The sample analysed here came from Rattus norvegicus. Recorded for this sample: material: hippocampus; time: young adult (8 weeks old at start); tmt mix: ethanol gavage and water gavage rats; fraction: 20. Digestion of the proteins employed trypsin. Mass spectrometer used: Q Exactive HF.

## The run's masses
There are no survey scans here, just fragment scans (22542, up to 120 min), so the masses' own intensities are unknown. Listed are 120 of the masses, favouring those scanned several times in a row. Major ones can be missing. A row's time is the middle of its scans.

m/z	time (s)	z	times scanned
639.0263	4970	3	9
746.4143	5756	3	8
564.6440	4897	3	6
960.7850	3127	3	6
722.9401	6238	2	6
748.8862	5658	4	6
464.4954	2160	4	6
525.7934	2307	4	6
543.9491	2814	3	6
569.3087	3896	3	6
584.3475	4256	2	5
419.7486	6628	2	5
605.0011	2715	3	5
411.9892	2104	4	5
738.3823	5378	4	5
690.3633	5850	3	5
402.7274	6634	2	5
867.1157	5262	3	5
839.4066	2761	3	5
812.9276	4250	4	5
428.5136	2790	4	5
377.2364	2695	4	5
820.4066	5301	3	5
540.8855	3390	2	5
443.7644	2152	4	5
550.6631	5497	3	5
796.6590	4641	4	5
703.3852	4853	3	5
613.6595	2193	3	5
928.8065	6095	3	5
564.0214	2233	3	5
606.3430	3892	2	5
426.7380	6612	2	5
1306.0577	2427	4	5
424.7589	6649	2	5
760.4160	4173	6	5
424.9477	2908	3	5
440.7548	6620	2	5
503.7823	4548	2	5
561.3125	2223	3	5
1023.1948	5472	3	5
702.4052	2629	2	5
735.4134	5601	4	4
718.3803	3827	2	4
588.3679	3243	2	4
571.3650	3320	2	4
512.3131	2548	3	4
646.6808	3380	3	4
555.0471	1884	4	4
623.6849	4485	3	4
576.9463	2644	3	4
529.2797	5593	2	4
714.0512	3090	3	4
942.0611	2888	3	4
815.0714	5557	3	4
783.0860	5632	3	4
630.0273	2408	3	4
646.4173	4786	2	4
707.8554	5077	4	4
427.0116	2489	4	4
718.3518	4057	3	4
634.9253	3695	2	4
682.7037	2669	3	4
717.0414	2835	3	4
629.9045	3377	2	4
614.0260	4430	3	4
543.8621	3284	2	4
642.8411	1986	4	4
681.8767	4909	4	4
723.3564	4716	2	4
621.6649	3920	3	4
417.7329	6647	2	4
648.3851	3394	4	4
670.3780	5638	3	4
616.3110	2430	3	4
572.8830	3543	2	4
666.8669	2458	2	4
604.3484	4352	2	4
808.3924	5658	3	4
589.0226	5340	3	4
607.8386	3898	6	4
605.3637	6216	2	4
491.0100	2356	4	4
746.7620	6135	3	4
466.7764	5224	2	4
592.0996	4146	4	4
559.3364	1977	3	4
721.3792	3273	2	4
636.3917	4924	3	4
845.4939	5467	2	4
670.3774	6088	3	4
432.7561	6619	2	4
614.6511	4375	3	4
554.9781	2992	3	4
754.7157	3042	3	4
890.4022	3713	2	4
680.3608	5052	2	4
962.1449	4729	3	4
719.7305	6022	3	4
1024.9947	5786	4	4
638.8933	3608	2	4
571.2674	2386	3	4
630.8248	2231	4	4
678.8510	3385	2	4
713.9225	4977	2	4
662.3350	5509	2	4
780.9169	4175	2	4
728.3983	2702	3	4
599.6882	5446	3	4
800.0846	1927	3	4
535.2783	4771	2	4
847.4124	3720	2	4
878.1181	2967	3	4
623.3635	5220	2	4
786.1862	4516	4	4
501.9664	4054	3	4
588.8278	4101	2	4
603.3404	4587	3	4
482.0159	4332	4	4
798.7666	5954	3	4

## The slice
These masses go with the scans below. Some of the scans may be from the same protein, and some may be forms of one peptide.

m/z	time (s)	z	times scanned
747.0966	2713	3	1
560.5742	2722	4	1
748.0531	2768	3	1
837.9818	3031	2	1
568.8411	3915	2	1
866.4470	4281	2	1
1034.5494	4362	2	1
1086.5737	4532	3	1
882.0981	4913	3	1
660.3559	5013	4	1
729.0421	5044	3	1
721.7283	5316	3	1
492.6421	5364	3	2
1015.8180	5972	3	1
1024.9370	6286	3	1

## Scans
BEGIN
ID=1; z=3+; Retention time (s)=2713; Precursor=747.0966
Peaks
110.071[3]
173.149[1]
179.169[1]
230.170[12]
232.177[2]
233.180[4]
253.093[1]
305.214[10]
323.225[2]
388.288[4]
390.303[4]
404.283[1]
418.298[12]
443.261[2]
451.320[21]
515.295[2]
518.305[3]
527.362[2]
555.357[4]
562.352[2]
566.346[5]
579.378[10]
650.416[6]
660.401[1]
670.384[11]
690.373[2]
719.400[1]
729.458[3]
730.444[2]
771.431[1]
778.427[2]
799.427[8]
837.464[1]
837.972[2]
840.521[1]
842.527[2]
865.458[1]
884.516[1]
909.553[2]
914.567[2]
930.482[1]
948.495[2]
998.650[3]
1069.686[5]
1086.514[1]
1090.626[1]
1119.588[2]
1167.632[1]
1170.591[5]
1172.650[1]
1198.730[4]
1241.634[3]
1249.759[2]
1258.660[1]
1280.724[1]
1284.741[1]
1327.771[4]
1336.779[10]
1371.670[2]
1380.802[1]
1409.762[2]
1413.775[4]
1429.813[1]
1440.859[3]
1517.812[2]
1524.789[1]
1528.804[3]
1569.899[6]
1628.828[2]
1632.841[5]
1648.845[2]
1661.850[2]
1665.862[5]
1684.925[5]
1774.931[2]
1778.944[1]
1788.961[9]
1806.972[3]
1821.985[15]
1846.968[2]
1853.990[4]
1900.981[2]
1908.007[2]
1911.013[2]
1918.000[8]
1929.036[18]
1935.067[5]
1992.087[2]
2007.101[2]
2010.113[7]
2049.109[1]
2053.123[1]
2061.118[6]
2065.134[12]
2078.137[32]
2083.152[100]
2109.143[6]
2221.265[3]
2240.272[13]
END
Fragment annotation: {"H immonium": 110.071, "tag ion": 305.214, "a1": 390.303, "b1": 418.298, "y1": 451.320, "a2": 527.362, "b2": 555.357, "y2": 566.346, "b3": 670.384, "a4": 771.431, "b4": 799.427, "b9 2+": 837.464, "b9 2+ M+1": 837.972, "y3": 998.650, "y4": 1069.686, "b7": 1170.591, "y5": 1198.730, "b8": 1241.634, "y6": 1327.771, "y7": 1440.859, "y8": 1569.899, "y9": 1684.925, "b10": 1788.961, "y10": 1821.985}
Peptide: (tmtpro)-LHDELEEAK(tmtpro)DK(tmtpro) [confident]

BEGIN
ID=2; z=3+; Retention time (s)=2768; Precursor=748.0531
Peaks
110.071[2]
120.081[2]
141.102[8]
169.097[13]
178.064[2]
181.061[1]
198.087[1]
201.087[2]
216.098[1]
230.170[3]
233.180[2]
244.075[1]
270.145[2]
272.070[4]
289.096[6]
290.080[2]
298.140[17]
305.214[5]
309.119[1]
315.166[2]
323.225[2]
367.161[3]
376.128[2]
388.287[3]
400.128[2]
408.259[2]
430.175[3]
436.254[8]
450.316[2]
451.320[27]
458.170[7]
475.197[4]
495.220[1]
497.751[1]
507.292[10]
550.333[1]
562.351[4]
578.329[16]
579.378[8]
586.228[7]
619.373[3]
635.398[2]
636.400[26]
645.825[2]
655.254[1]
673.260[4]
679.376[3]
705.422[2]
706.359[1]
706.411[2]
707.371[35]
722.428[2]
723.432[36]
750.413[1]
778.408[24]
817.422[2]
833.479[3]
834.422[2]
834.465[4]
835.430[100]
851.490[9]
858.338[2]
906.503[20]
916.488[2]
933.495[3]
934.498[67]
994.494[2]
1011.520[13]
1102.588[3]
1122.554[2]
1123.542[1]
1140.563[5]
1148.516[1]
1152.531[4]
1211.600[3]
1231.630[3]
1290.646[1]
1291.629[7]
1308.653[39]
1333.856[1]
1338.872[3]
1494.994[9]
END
Fragment annotation: {"int. PA-CO": 141.102, "int. PA": 169.097, "int. QS-H2O": 198.087, "int. AE": 201.087, "int. QS": 216.098, "int. EC(cam)-H2O": 272.070, "int. C(cam)Q": 289.096, "int. EC(cam)": 290.080, "int. PAE": 298.140, "tag ion": 305.214, "int. C(cam)QS": 376.128, "a1": 408.259, "b1": 436.254, "y1": 451.320, "int. PAEC(cam)": 458.170, "y6-NH3 2+": 497.751, "b2": 507.292, "a3": 550.333, "y2-NH3": 562.351, "b3": 578.329, "y2": 579.378, "int. PAEC(cam)Q": 586.228, "y3-NH3": 619.373, "y3": 636.400, "y9-H2O 2+": 645.825, "int. PAEC(cam)QS": 673.260, "a4": 679.376, "y4-H2O": 705.422, "y4-NH3": 706.411, "b4": 707.371, "y4": 723.432, "a5": 750.413, "b5": 778.408, "b6-H2O": 817.422, "y5-H2O": 833.479, "y5-NH3": 834.465, "b6": 835.430, "y5": 851.490, "a7": 906.503, "b7-H2O": 916.488, "b7": 934.498, "y6-NH3": 994.494, "y6": 1011.520, "b9": 1102.588, "y7-H2O": 1122.554, "y7-NH3": 1123.542, "y7": 1140.563, "y8": 1211.600, "b10": 1231.630, "y9-H2O": 1290.646, "y9-NH3": 1291.629, "y9": 1308.653}
Peptide: (tmtpro)-MAAEAGVPAEC(cam)QSGQK(tmtpro) [confident]

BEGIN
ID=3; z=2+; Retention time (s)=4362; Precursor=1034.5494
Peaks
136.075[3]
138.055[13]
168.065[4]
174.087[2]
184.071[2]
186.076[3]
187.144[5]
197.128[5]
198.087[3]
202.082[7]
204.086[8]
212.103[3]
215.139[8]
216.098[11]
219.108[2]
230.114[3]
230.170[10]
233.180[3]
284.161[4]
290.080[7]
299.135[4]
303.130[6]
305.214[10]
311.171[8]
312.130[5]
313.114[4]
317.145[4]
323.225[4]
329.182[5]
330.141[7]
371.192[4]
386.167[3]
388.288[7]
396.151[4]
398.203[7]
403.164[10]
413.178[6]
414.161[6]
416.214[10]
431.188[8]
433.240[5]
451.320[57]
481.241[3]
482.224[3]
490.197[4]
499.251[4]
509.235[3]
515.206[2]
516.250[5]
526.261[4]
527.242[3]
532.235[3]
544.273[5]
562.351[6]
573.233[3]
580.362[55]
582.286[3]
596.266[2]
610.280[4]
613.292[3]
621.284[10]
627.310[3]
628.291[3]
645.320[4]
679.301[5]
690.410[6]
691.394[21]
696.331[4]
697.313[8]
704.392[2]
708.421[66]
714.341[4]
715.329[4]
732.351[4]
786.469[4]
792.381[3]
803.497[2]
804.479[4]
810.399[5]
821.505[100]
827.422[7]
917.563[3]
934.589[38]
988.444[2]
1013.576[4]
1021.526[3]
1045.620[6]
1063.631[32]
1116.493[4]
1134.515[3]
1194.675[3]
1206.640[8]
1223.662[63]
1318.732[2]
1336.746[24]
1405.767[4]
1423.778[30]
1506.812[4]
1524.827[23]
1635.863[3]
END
Fragment annotation: {"int. NS-CO": 174.087, "int. NS-H2O": 184.071, "a2": 187.144, "b2-H2O": 197.128, "int. TN-H2O": 198.087, "int. NS": 202.082, "int. QT-H2O": 212.103, "b2": 215.139, "int. TN": 216.098, "int. QT": 230.114, "int. C(cam)E": 290.080, "int. SQT-H2O": 299.135, "int. TNS": 303.130, "tag ion": 305.214, "b3-H2O": 311.171, "int. NSQ-H2O": 312.130, "int. SQT": 317.145, "b3": 329.182, "int. NSQ": 330.141, "int. LQE": 371.192, "b4-H2O": 398.203, "int. LC(cam)E": 403.164, "b4": 416.214, "int. TNSQ": 431.188, "y1": 451.320, "int. SLC(cam)E": 490.197, "int. LC(cam)EI": 516.250, "b5-H2O": 526.261, "b5-NH3": 527.242, "b5": 544.273, "y2-H2O": 562.351, "y2": 580.362, "b6-H2O": 627.310, "b6-NH3": 628.291, "b6": 645.320, "y3-H2O": 690.410, "y3-NH3": 691.394, "y3": 708.421, "b7-H2O": 714.341, "b7-NH3": 715.329, "b7": 732.351, "y4-H2O": 803.497, "y4-NH3": 804.479, "y4": 821.505, "b8-H2O": 827.422, "y5-NH3": 917.563, "y5": 934.589, "b9-NH3": 988.444, "y6-H2O": 1045.620, "y6": 1063.631, "b10-H2O": 1116.493, "b10": 1134.515, "y7-NH3": 1206.640, "y7": 1223.662, "y8-H2O": 1318.732, "y8": 1336.746, "y9-H2O": 1405.767, "y9": 1423.778, "y10-H2O": 1506.812, "y10": 1524.827, "y11-NH3": 1635.863}
Peptide: LTNSQTSLC(cam)EILQEK(tmtpro) [confident]

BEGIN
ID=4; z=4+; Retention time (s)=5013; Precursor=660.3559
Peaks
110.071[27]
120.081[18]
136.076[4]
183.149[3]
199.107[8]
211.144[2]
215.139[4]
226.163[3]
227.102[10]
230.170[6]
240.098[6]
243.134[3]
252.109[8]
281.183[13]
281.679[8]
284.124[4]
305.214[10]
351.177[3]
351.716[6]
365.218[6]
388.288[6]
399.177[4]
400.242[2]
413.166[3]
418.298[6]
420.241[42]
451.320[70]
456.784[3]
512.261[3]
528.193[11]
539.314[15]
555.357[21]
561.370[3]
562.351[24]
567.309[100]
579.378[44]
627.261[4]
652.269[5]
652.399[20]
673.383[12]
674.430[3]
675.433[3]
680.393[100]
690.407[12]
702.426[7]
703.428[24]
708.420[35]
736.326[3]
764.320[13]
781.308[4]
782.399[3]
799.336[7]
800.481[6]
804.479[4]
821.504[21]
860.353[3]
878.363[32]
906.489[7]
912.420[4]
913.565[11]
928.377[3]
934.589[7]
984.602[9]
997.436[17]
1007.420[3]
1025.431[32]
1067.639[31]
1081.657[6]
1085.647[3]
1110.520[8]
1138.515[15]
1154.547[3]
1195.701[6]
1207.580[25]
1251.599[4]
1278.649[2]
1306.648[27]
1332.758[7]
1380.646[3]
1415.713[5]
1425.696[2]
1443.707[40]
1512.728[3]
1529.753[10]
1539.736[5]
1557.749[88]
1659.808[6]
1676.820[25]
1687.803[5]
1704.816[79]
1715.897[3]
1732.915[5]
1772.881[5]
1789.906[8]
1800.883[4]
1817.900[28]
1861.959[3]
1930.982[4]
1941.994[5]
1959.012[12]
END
Fragment annotation: {"H immonium": 110.071, "F immonium": 120.081, "int. LP-CO": 183.149, "int. PE-CO": 199.107, "int. LP": 211.144, "int. LE-CO": 215.139, "y1 2+": 226.163, "int. PE": 227.102, "int. LE": 243.134, "int. HN": 252.109, "y2-NH3 2+": 281.679, "int. PEG": 284.124, "tag ion": 305.214, "int. VHN": 351.177, "int. HNF": 399.177, "int. PEGE": 413.166, "b1": 420.241, "y1": 451.320, "int. HNFL": 512.261, "int. PEGED": 528.193, "a2": 539.314, "y2-H2O": 561.370, "y2-NH3": 562.351, "b2": 567.309, "y2": 579.378, "int. PEGEDV": 627.261, "a3": 652.399, "b3": 680.393, "y3-H2O": 690.407, "y3": 708.420, "y4-NH3": 804.479, "y4": 821.504, "b5": 906.489, "y5": 934.589, "y6": 1081.657, "y7": 1195.701, "b8": 1207.580, "a9": 1278.649, "b9": 1306.648, "y8": 1332.758, "a10": 1415.713, "b10-H2O": 1425.696, "b10": 1443.707, "a11": 1529.753, "b11-H2O": 1539.736, "b11": 1557.749, "a12": 1676.820, "b12-NH3": 1687.803, "b12": 1704.816, "y12-NH3": 1715.897, "y12": 1732.915, "a13": 1789.906, "b13-NH3": 1800.883, "b13": 1817.900, "y13": 1861.959, "b14": 1930.982, "y14-NH3": 1941.994, "y14": 1959.012}
Peptide: (tmtpro)-DFLPEGEDVHNFLLEQK(tmtpro) [confident]

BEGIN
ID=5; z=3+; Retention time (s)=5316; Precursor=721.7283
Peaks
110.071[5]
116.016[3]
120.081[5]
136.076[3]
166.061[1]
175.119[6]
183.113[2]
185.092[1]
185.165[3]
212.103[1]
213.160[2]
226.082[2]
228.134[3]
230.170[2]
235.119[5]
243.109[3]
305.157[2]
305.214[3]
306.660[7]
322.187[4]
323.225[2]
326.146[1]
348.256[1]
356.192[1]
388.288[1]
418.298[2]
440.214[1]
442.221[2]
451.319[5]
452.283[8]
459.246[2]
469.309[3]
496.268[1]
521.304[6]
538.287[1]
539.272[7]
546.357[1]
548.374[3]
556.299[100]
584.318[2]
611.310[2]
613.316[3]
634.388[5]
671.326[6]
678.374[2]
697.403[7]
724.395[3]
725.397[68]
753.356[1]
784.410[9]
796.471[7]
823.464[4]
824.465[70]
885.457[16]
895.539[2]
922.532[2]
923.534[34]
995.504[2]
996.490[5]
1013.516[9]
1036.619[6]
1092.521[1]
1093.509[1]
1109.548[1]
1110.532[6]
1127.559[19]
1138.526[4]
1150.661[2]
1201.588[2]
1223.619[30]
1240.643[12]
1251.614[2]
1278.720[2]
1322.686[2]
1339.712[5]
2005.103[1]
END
Fragment annotation: {"H immonium": 110.071, "F immonium": 120.081, "y1": 175.119, "int. LV-CO": 185.165, "int. LV": 213.160, "int. LN": 228.134, "int. PH": 235.119, "int. NQ": 243.109, "y2-NH3": 305.157, "tag ion": 305.214, "y2": 322.187, "int. LNQ": 356.192, "y3-NH3": 442.221, "b1": 452.283, "y3": 459.246, "y4-H2O": 538.287, "y4-NH3": 539.272, "y4": 556.299, "a2": 584.318, "y5": 671.326, "a3": 697.403, "b3": 725.397, "y6": 784.410, "a4": 796.471, "b4": 824.465, "y7": 885.457, "a5": 895.539, "b5": 923.534, "y8-H2O": 995.504, "y8-NH3": 996.490, "y8": 1013.516, "b6": 1036.619, "y9-H2O": 1109.548, "y9-NH3": 1110.532, "y9": 1127.559, "b7": 1150.661, "y10-NH3": 1223.619, "y10": 1240.643, "b8": 1278.720, "y11-NH3": 1322.686, "y11": 1339.712}
Peptide: (tmtpro)-FC(cam)LVVLNQTLDPHFR [confident]

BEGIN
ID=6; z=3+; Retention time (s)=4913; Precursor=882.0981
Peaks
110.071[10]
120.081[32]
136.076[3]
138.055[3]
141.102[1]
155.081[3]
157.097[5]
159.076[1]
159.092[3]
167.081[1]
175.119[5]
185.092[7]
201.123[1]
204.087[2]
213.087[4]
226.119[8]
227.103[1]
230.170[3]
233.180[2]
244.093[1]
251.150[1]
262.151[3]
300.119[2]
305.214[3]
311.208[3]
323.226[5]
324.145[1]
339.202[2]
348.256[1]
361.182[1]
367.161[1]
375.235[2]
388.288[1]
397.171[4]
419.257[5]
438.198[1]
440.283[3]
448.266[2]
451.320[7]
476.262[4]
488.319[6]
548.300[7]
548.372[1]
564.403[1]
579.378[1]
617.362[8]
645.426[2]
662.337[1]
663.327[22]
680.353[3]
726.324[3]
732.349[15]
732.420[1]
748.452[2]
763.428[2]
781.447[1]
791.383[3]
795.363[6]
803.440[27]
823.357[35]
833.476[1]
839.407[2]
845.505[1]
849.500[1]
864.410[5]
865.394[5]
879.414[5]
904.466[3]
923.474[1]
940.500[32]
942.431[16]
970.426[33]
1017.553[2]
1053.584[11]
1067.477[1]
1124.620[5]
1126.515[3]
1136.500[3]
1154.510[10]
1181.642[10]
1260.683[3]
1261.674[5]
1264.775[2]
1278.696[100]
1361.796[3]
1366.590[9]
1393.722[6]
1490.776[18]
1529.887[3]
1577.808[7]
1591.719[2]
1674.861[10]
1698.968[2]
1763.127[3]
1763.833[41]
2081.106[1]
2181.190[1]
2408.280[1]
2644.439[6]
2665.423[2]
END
Fragment annotation: {"H immonium": 110.071, "F immonium": 120.081, "int. PG": 155.081, "int. PS-CO": 157.097, "W immonium": 159.092, "int. PS-H2O": 167.081, "y1": 175.119, "int. PS": 185.092, "int. LS": 201.123, "int. PD": 213.087, "int. PGA": 226.119, "int. LH": 251.150, "y2": 262.151, "int. SPD": 300.119, "tag ion": 305.214, "int. HW": 324.145, "int. PGAL": 339.202, "int. PDPG": 367.161, "y3": 375.235, "int. PSPD": 397.171, "b1": 419.257, "int. PDPGA": 438.198, "int. PGALH": 476.262, "y4": 488.319, "b2": 548.300, "y5": 617.362, "int. PGALHW": 662.337, "b3": 663.327, "a4": 795.363, "y6": 803.440, "b4": 823.357, "y7-NH3": 923.474, "y7": 940.500, "a5": 942.431, "b5": 970.426, "y8": 1053.584, "b6": 1067.477, "y9": 1124.620, "b17-H2O 2+": 1126.515, "b7-H2O": 1136.500, "b7": 1154.510, "y10": 1181.642, "y11-H2O": 1260.683, "y11-NH3": 1261.674, "y11": 1278.696, "b9": 1366.590, "y12": 1393.722, "y13": 1490.776, "y14": 1577.808, "y15": 1674.861}
Peptide: (tmtpro)-NEDC(cam)FPSPDPGALHWELLSR [confident]

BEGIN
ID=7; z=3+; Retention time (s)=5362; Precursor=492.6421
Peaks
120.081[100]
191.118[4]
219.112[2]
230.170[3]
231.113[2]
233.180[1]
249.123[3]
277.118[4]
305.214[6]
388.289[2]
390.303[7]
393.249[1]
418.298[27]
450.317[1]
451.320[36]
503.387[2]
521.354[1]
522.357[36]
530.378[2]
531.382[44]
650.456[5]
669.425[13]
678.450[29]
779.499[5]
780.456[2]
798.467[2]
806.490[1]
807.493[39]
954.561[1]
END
Fragment annotation: {"F immonium": 120.081, "int. FA-CO": 191.118, "int. FA": 219.112, "int. FE-CO": 249.123, "int. FE": 277.118, "tag ion": 305.214, "a1": 390.303, "b1": 418.298, "y1": 451.320, "a2": 503.387, "y2": 522.357, "b2": 531.382, "a3": 650.456, "y3": 669.425, "b3": 678.450, "a4": 779.499, "y4-H2O": 780.456, "y4": 798.467, "b4": 807.493, "b5": 954.561}
Peptide: (tmtpro)-ILFEFAK(tmtpro) [confident]

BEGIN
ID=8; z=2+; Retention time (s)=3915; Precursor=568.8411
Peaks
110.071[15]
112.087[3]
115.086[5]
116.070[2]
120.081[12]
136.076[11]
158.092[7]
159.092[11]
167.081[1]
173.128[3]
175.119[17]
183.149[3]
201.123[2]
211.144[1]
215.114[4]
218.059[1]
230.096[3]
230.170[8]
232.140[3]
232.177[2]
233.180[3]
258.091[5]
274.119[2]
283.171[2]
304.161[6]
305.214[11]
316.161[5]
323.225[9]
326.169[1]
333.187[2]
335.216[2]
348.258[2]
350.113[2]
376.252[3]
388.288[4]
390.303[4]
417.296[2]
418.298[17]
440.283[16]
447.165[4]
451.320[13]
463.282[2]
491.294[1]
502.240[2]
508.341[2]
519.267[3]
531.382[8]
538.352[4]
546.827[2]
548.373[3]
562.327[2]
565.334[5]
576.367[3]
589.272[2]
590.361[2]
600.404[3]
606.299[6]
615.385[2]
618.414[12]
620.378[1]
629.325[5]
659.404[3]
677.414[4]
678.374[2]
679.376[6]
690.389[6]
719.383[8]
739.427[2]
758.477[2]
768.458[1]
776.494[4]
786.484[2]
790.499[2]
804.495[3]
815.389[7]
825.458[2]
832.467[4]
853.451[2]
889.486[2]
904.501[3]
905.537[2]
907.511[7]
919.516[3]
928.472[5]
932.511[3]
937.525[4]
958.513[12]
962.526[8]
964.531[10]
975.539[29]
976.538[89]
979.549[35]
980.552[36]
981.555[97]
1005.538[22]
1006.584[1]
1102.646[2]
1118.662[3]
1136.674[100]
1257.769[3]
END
Fragment annotation: {"R-NH3 immonium": 112.087, "y1-NH3": 158.092, "W immonium": 159.092, "y1": 175.119, "y2-NH3": 215.114, "y2": 232.140, "tag ion": 305.214, "y3-NH3": 316.161, "y3": 333.187, "a1": 390.303, "b1": 418.298, "y4-NH3": 502.240, "y4": 519.267, "b2": 531.382, "y5-NH3": 589.272, "b3-H2O": 600.404, "y5": 606.299, "b3": 618.414, "y6": 719.383, "a4": 776.494, "b4-H2O": 786.484, "b4": 804.495, "b5": 905.537, "p": 1136.674}
Peptide: (tmtpro)-LISWTGR [probable]
Further peaks fit a co-eluting peptide: (tmtpro)-IM(ox)NVIGEPIDER [z=3] - y2 304.161, b2 565.334, y5 629.325, b3 679.376, y7 815.389, y8 928.472

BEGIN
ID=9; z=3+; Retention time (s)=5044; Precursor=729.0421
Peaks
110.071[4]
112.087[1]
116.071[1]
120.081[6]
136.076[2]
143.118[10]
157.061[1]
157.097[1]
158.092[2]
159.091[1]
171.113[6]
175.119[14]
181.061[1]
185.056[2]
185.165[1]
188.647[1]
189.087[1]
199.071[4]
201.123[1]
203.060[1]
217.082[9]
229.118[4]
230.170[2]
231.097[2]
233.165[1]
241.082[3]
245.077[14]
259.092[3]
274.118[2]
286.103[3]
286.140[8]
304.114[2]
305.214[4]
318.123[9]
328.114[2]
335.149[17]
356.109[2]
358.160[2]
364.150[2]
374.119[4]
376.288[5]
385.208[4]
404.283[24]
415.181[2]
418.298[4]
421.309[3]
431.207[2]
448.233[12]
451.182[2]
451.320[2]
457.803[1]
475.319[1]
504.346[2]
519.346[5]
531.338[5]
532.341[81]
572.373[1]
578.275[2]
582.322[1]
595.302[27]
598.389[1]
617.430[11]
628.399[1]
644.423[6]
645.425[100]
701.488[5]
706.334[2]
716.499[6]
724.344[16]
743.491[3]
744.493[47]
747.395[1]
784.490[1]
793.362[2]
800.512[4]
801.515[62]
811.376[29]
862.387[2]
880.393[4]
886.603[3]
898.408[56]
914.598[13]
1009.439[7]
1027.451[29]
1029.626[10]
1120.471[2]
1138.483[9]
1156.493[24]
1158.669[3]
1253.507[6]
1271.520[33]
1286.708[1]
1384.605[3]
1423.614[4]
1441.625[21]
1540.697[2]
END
Fragment annotation: {"R-NH3 immonium": 112.087, "F immonium": 120.081, "int. GL-CO": 143.118, "int. VG": 157.097, "y1-NH3": 158.092, "int. GL": 171.113, "y1": 175.119, "int. ES-CO": 189.087, "int. ES-H2O": 199.071, "int. LD-CO": 201.123, "int. ES": 217.082, "int. LD": 229.118, "int. EE-CO": 231.097, "int. EE-H2O": 241.082, "int. DE": 245.077, "int. EE": 259.092, "int. ESS-H2O": 286.103, "int. GLD": 286.140, "int. ESS": 304.114, "tag ion": 305.214, "y2-NH3": 318.123, "y2": 335.149, "int. DEE-H2O": 356.109, "int. LDE": 358.160, "int. SEF": 364.150, "int. DEE": 374.119, "a1": 376.288, "int. VGLD": 385.208, "b1": 404.283, "int. GLDE": 415.181, "y3-NH3": 431.207, "y3": 448.233, "int. SSEF": 451.182, "a2": 504.346, "b2": 532.341, "y4-NH3": 578.275, "y4": 595.302, "a3": 617.430, "b3-NH3": 628.399, "b3": 645.425, "y5-H2O": 706.334, "a4": 716.499, "y5": 724.344, "b4": 744.493, "b5-NH3": 784.490, "y6-H2O": 793.362, "b5": 801.515, "y6": 811.376, "y7-H2O": 880.393, "a6": 886.603, "y7": 898.408, "b6": 914.598, "y8-H2O": 1009.439, "y8": 1027.451, "b7": 1029.626, "y9-H2O": 1138.483, "y9": 1156.493, "b8": 1158.669, "y10-H2O": 1253.507, "y10": 1271.520, "y11": 1384.605, "y12-H2O": 1423.614, "y12": 1441.625, "y13": 1540.697}
Peptide: (tmtpro)-VQLVGLDEESSEFIC(cam)R [confident]

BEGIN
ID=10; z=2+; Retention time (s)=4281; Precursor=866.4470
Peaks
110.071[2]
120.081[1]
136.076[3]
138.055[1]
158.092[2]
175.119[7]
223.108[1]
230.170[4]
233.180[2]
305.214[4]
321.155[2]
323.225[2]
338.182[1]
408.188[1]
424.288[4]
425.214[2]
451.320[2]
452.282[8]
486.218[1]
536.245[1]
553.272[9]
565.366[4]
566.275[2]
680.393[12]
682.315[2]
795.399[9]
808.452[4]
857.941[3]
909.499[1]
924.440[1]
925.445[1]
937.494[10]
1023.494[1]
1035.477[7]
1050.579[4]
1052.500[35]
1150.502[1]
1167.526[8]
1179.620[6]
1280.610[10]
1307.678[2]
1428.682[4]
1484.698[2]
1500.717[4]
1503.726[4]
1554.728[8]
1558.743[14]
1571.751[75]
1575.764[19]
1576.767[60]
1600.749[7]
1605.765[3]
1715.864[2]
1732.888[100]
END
Fragment annotation: {"F immonium": 120.081, "Y immonium": 136.076, "y1-NH3": 158.092, "y1": 175.119, "tag ion": 305.214, "y2-NH3": 321.155, "y2": 338.182, "y3-NH3": 408.188, "a1": 424.288, "y3": 425.214, "b1": 452.282, "int. LDQE": 486.218, "y4-NH3": 536.245, "y4": 553.272, "b2": 565.366, "b3": 680.393, "y5": 682.315, "y6": 795.399, "b4": 808.452, "p-NH3 2+": 857.941, "a5": 909.499, "y7": 924.440, "y7 M+1": 925.445, "b5": 937.494, "y8-NH3": 1035.477, "b6": 1050.579, "y8": 1052.500, "y9-NH3": 1150.502, "y9": 1167.526, "b7": 1179.620, "y10": 1280.610, "b8": 1307.678}
Peptide: (tmtpro)-FLDQELEQSYR [confident]

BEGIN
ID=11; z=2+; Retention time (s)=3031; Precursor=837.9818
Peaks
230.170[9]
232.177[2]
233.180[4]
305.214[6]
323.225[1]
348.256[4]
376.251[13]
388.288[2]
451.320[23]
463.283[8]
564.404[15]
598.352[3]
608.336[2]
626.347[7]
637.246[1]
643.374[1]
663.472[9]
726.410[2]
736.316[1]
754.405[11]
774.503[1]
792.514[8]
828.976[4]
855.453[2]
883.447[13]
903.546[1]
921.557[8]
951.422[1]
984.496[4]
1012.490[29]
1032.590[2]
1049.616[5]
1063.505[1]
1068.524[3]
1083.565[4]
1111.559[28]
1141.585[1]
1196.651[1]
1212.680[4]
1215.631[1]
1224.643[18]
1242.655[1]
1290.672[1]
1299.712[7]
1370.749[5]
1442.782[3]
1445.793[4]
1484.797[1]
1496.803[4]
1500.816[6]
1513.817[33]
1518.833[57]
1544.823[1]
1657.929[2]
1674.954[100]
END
Fragment annotation: {"tag ion": 305.214, "a1": 348.256, "b1": 376.251, "y1": 451.320, "b2": 463.283, "y2": 564.404, "a3": 598.352, "b3-H2O": 608.336, "b3": 626.347, "y3": 663.472, "a4": 726.410, "b4": 754.405, "y4-H2O": 774.503, "y4": 792.514, "p-H2O 2+": 828.976, "a5": 855.453, "b5": 883.447, "y5-H2O": 903.546, "y5": 921.557, "a6": 984.496, "b6": 1012.490, "y6-NH3": 1032.590, "y6": 1049.616, "a7": 1083.565, "b7": 1111.559, "a8": 1196.651, "y7": 1212.680, "b8": 1224.643, "y8": 1299.712, "p": 1674.954}
Peptide: (tmtpro)-ASYQEEVIK(tmtpro) [confident]

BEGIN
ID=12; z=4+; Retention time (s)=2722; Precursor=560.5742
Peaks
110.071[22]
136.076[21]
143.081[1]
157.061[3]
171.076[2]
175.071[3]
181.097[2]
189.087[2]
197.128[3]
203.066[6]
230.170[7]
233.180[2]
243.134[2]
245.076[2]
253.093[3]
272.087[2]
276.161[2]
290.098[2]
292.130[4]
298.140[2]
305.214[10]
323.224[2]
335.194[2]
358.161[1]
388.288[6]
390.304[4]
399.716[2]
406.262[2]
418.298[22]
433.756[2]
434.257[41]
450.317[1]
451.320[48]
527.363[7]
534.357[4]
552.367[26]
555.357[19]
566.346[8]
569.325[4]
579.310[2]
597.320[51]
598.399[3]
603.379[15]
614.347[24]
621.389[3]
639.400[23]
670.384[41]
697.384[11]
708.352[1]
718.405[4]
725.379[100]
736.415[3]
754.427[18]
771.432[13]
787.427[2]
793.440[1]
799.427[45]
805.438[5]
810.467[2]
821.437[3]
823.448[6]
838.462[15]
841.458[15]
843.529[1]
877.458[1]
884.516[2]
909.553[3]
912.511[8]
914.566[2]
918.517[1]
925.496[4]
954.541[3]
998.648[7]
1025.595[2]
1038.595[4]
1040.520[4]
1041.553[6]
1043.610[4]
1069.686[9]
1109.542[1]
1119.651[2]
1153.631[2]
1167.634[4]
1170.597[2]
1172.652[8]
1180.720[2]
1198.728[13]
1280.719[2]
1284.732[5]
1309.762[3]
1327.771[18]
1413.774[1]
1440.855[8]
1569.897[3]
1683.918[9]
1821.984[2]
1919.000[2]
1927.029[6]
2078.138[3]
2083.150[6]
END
Same neutral mass as scan 1, in a different charge state and at about the same time. Recurring here: scan 1's y2, y3, y4, y5, y6, y7, y8 and y10.
Fragment annotation: {"H immonium": 110.071, "tag ion": 305.214, "int. DEL": 358.161, "a1": 390.304, "b1": 418.298, "y1": 451.320, "a2": 527.363, "b2": 555.357, "y2": 566.346, "b3": 670.384, "a4": 771.432, "b4": 799.427, "a5": 884.516, "b5": 912.511, "y3": 998.648, "b6": 1041.553, "y4": 1069.686, "b7": 1170.597, "y5-H2O": 1180.720, "y5": 1198.728, "y6-H2O": 1309.762, "y6": 1327.771, "y7": 1440.855, "y8": 1569.897, "y10": 1821.984}
Peptide: (tmtpro)-LHDELEEAK(tmtpro)DK(tmtpro) [confident]
Further peaks fit a co-eluting peptide: (tmtpro)-EYQLSDSTK(tmtpro) [z=3] - y2 552.367, b2 597.320, y3 639.400, b3 725.379, y4 754.427, b4 838.462, y5 841.458, b5 925.496, y6 954.541, b6 1040.520

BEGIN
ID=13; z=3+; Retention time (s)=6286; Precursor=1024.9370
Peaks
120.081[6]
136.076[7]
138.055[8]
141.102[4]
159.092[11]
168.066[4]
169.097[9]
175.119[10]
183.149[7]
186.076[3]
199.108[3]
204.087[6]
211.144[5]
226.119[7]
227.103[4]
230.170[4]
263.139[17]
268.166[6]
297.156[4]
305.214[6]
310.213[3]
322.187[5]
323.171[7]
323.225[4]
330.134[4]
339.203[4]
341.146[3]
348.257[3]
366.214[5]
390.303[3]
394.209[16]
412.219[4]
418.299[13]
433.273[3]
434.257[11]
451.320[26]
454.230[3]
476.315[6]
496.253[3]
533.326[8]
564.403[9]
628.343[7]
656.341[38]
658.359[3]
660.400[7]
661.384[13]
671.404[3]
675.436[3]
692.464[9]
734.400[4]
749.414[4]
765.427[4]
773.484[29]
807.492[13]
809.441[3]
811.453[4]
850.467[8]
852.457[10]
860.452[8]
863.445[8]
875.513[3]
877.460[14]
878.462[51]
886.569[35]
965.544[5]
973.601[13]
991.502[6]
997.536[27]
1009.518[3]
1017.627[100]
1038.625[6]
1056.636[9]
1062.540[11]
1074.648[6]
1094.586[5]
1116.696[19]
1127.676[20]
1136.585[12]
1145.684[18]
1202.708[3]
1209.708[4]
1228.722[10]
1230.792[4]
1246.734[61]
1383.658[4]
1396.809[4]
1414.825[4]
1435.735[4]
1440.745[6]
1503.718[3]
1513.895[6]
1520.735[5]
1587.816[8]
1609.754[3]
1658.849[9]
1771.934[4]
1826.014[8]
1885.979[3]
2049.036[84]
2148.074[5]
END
Fragment annotation: {"int. PA-CO": 141.102, "W immonium": 159.092, "int. PA": 169.097, "int. PI-CO": 183.149, "int. TP": 199.108, "int. PI": 211.144, "int. PAV": 268.166, "tag ion": 305.214, "int. LVP": 310.213, "int. PAVGS": 412.219, "b1": 433.273, "y1": 451.320, "int. PIDQ": 454.230, "y2": 564.403, "b3": 660.400, "y3-NH3": 675.436, "y3": 692.464, "b4": 773.484, "y4": 807.492, "b5": 886.569, "b6": 973.601, "y6": 1017.627, "b7-H2O": 1056.636, "b7": 1074.648, "y7": 1116.696, "b8-H2O": 1127.676, "b8": 1145.684, "b9-H2O": 1228.722, "b9": 1246.734, "b11-H2O": 1396.809, "b11": 1414.825, "b12": 1513.895, "b15-H2O": 1826.014}
Peptide: (tmtpro)-QLNLLSTATPAVGSWLVPIDQLK(tmtpro) [confident]

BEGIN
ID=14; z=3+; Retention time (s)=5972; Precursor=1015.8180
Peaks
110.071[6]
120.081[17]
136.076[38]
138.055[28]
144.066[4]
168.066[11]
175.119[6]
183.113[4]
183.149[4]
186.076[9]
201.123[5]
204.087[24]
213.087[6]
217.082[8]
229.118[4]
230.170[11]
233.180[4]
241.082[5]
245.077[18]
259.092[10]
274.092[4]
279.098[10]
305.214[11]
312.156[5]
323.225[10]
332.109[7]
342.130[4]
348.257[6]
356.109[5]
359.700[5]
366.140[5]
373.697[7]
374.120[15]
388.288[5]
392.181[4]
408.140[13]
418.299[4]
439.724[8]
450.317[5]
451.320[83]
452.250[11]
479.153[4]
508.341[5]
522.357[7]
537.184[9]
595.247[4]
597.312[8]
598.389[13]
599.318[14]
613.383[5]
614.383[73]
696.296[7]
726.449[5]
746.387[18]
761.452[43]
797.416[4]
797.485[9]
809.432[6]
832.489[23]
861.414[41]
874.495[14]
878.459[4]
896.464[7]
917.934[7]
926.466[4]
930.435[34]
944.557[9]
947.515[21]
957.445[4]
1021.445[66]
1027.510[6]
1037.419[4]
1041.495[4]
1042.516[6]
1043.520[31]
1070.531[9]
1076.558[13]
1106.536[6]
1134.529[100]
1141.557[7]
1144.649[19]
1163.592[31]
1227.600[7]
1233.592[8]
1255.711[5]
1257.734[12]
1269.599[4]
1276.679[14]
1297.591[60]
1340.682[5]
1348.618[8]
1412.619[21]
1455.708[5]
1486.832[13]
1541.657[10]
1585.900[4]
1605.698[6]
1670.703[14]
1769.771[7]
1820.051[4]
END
Fragment annotation: {"F immonium": 120.081, "Y immonium": 136.076, "int. IS-H2O": 183.113, "int. IS": 201.123, "int. SE": 217.082, "int. EV": 229.118, "int. EE-H2O": 241.082, "int. DE": 245.077, "int. EE": 259.092, "int. YD": 279.098, "tag ion": 305.214, "int. SED": 332.109, "int. DEE-H2O": 356.109, "int. DEE": 374.120, "int. LYD": 392.181, "int. YDE": 408.140, "y1": 451.320, "b1": 452.250, "int. YDEE": 537.184, "b2": 599.318, "y2": 614.383, "b3": 746.387, "y3": 761.452, "b4-CH4SO": 797.416, "y4": 832.489, "b4": 861.414, "y5": 947.515, "b5-CH4SO": 957.445, "b5": 1021.445, "b6-CH4SO": 1070.531, "y6": 1076.558, "a6": 1106.536, "b6": 1134.529, "y7": 1163.592, "b7-CH4SO": 1233.592, "a7": 1269.599, "y8": 1276.679, "b7": 1297.591, "b8-CH4SO": 1348.618, "b8": 1412.619, "b9": 1541.657, "b10": 1670.703, "b11": 1769.771}
Peptide: (tmtpro)-M(ox)FFDC(cam)LYDEEVISEDAFYK(tmtpro) [confident]

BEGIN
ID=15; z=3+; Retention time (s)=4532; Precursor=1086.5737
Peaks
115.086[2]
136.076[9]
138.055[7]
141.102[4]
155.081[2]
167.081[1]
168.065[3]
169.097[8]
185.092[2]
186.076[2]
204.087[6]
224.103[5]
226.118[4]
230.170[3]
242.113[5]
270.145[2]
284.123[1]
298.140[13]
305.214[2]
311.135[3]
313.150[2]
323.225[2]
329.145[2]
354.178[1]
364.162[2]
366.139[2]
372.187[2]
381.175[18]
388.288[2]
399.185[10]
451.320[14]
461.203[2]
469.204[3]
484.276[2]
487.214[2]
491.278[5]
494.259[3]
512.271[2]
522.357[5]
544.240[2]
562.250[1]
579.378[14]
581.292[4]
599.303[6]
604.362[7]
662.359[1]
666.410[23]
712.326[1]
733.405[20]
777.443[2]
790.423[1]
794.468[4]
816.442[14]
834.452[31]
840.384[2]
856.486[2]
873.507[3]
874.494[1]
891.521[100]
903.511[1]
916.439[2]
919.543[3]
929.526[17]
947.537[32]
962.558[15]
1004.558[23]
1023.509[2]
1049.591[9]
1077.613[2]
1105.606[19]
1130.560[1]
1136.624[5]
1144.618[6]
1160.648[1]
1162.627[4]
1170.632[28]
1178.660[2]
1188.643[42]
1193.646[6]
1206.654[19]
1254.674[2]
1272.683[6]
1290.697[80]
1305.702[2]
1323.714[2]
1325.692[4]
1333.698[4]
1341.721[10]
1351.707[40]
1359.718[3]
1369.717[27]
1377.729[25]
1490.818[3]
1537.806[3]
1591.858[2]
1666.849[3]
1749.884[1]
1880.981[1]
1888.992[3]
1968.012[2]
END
Fragment annotation: {"Y immonium": 136.076, "int. PA-CO": 141.102, "int. PG": 155.081, "int. SP-H2O": 167.081, "int. PA": 169.097, "int. SP": 185.092, "int. SPG-H2O": 224.103, "int. PQ": 226.118, "int. SPG": 242.113, "int. PAE": 298.140, "tag ion": 305.214, "int. PQS": 313.150, "int. SPGS": 329.145, "int. PAET": 399.185, "y1": 451.320, "int. YPAE": 461.203, "b2": 491.278, "int. PAETL": 512.271, "y2": 522.357, "y3": 579.378, "int. PAETLS": 599.303, "b3": 604.362, "y4": 666.410, "b4": 733.405, "y5-NH3": 777.443, "y5": 794.468, "b5-H2O": 816.442, "b5": 834.452, "y6-H2O": 873.507, "y6-NH3": 874.494, "y6": 891.521, "a6": 919.543, "b6-H2O": 929.526, "b6": 947.537, "y7": 962.558, "b7": 1004.558, "y8": 1049.591, "a8": 1077.613, "b8": 1105.606, "y9": 1136.624, "a9": 1178.660, "b9-H2O": 1188.643, "y10": 1193.646, "b9": 1206.654, "y11-H2O": 1272.683, "y11": 1290.697, "a10": 1341.721, "b10-H2O": 1351.707, "y12-H2O": 1359.718, "b10": 1369.717, "y12": 1377.729, "y13": 1490.818, "b12": 1537.806, "y14": 1591.858, "b13": 1666.849, "b14-H2O": 1749.884, "b15": 1880.981, "y17": 1888.992, "b16": 1968.012}
Peptide: (tmtpro)-GELETLGTTYPAETLSPGSSAPQSGAK(tmtpro) [confident]

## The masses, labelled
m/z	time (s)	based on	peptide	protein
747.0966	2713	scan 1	(tmtpro)-LHDELEEAK(tmtpro)DK(tmtpro)	Eif4g3
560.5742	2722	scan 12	(tmtpro)-LHDELEEAK(tmtpro)DK(tmtpro)	Eif4g3
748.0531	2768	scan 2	(tmtpro)-MAAEAGVPAEC(cam)QSGQK(tmtpro)	Bltp1
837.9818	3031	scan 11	(tmtpro)-ASYQEEVIK(tmtpro)	Adcy9
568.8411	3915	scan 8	(tmtpro)-LISWTGR	Bltp1
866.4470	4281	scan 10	(tmtpro)-FLDQELEQSYR	Adcy9
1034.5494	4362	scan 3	LTNSQTSLC(cam)EILQEK(tmtpro)	Adcy9
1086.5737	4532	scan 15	(tmtpro)-GELETLGTTYPAETLSPGSSAPQSGAK(tmtpro)	Bltp1
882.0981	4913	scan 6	(tmtpro)-NEDC(cam)FPSPDPGALHWELLSR	Adcy9
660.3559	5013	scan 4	(tmtpro)-DFLPEGEDVHNFLLEQK(tmtpro)	Eif4g3
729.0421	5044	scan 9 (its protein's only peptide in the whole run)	(tmtpro)-VQLVGLDEESSEFIC(cam)R	Dcaf7 (rests on one peptide)
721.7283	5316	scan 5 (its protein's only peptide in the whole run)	(tmtpro)-FC(cam)LVVLNQTLDPHFR	Tpk1 (rests on one peptide)
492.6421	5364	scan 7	(tmtpro)-ILFEFAK(tmtpro)	Adcy9
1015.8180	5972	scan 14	(tmtpro)-M(ox)FFDC(cam)LYDEEVISEDAFYK(tmtpro)	Eif4g3
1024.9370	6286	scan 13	(tmtpro)-QLNLLSTATPAVGSWLVPIDQLK(tmtpro)	Bltp1

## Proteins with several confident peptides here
- Scans 1, 4, 12 and 14: 3 peptides of Eukaryotic translation initiation factor 4 gamma, 3 (Eif4g3, A0A8I6A378). These scans cover residues 1059-1069, 1569-1585 and 1714-1732 of its 1769 residues.
- Scans 2, 8, 13 and 15: 4 peptides of Bridge-like lipid transfer protein family member 1 (Bltp1, F1LVK0). These scans cover residues 616-631, 2026-2048, 4118-4144 and 4972-4978 of its 5042 residues.
- Scans 3, 6, 7, 10 and 11: 5 peptides of Adenylate cyclase type 9 (Adcy9, M0R5U4). These scans cover residues 265-284, 704-718, 773-792 and 1157-1163 of its 1373 residues.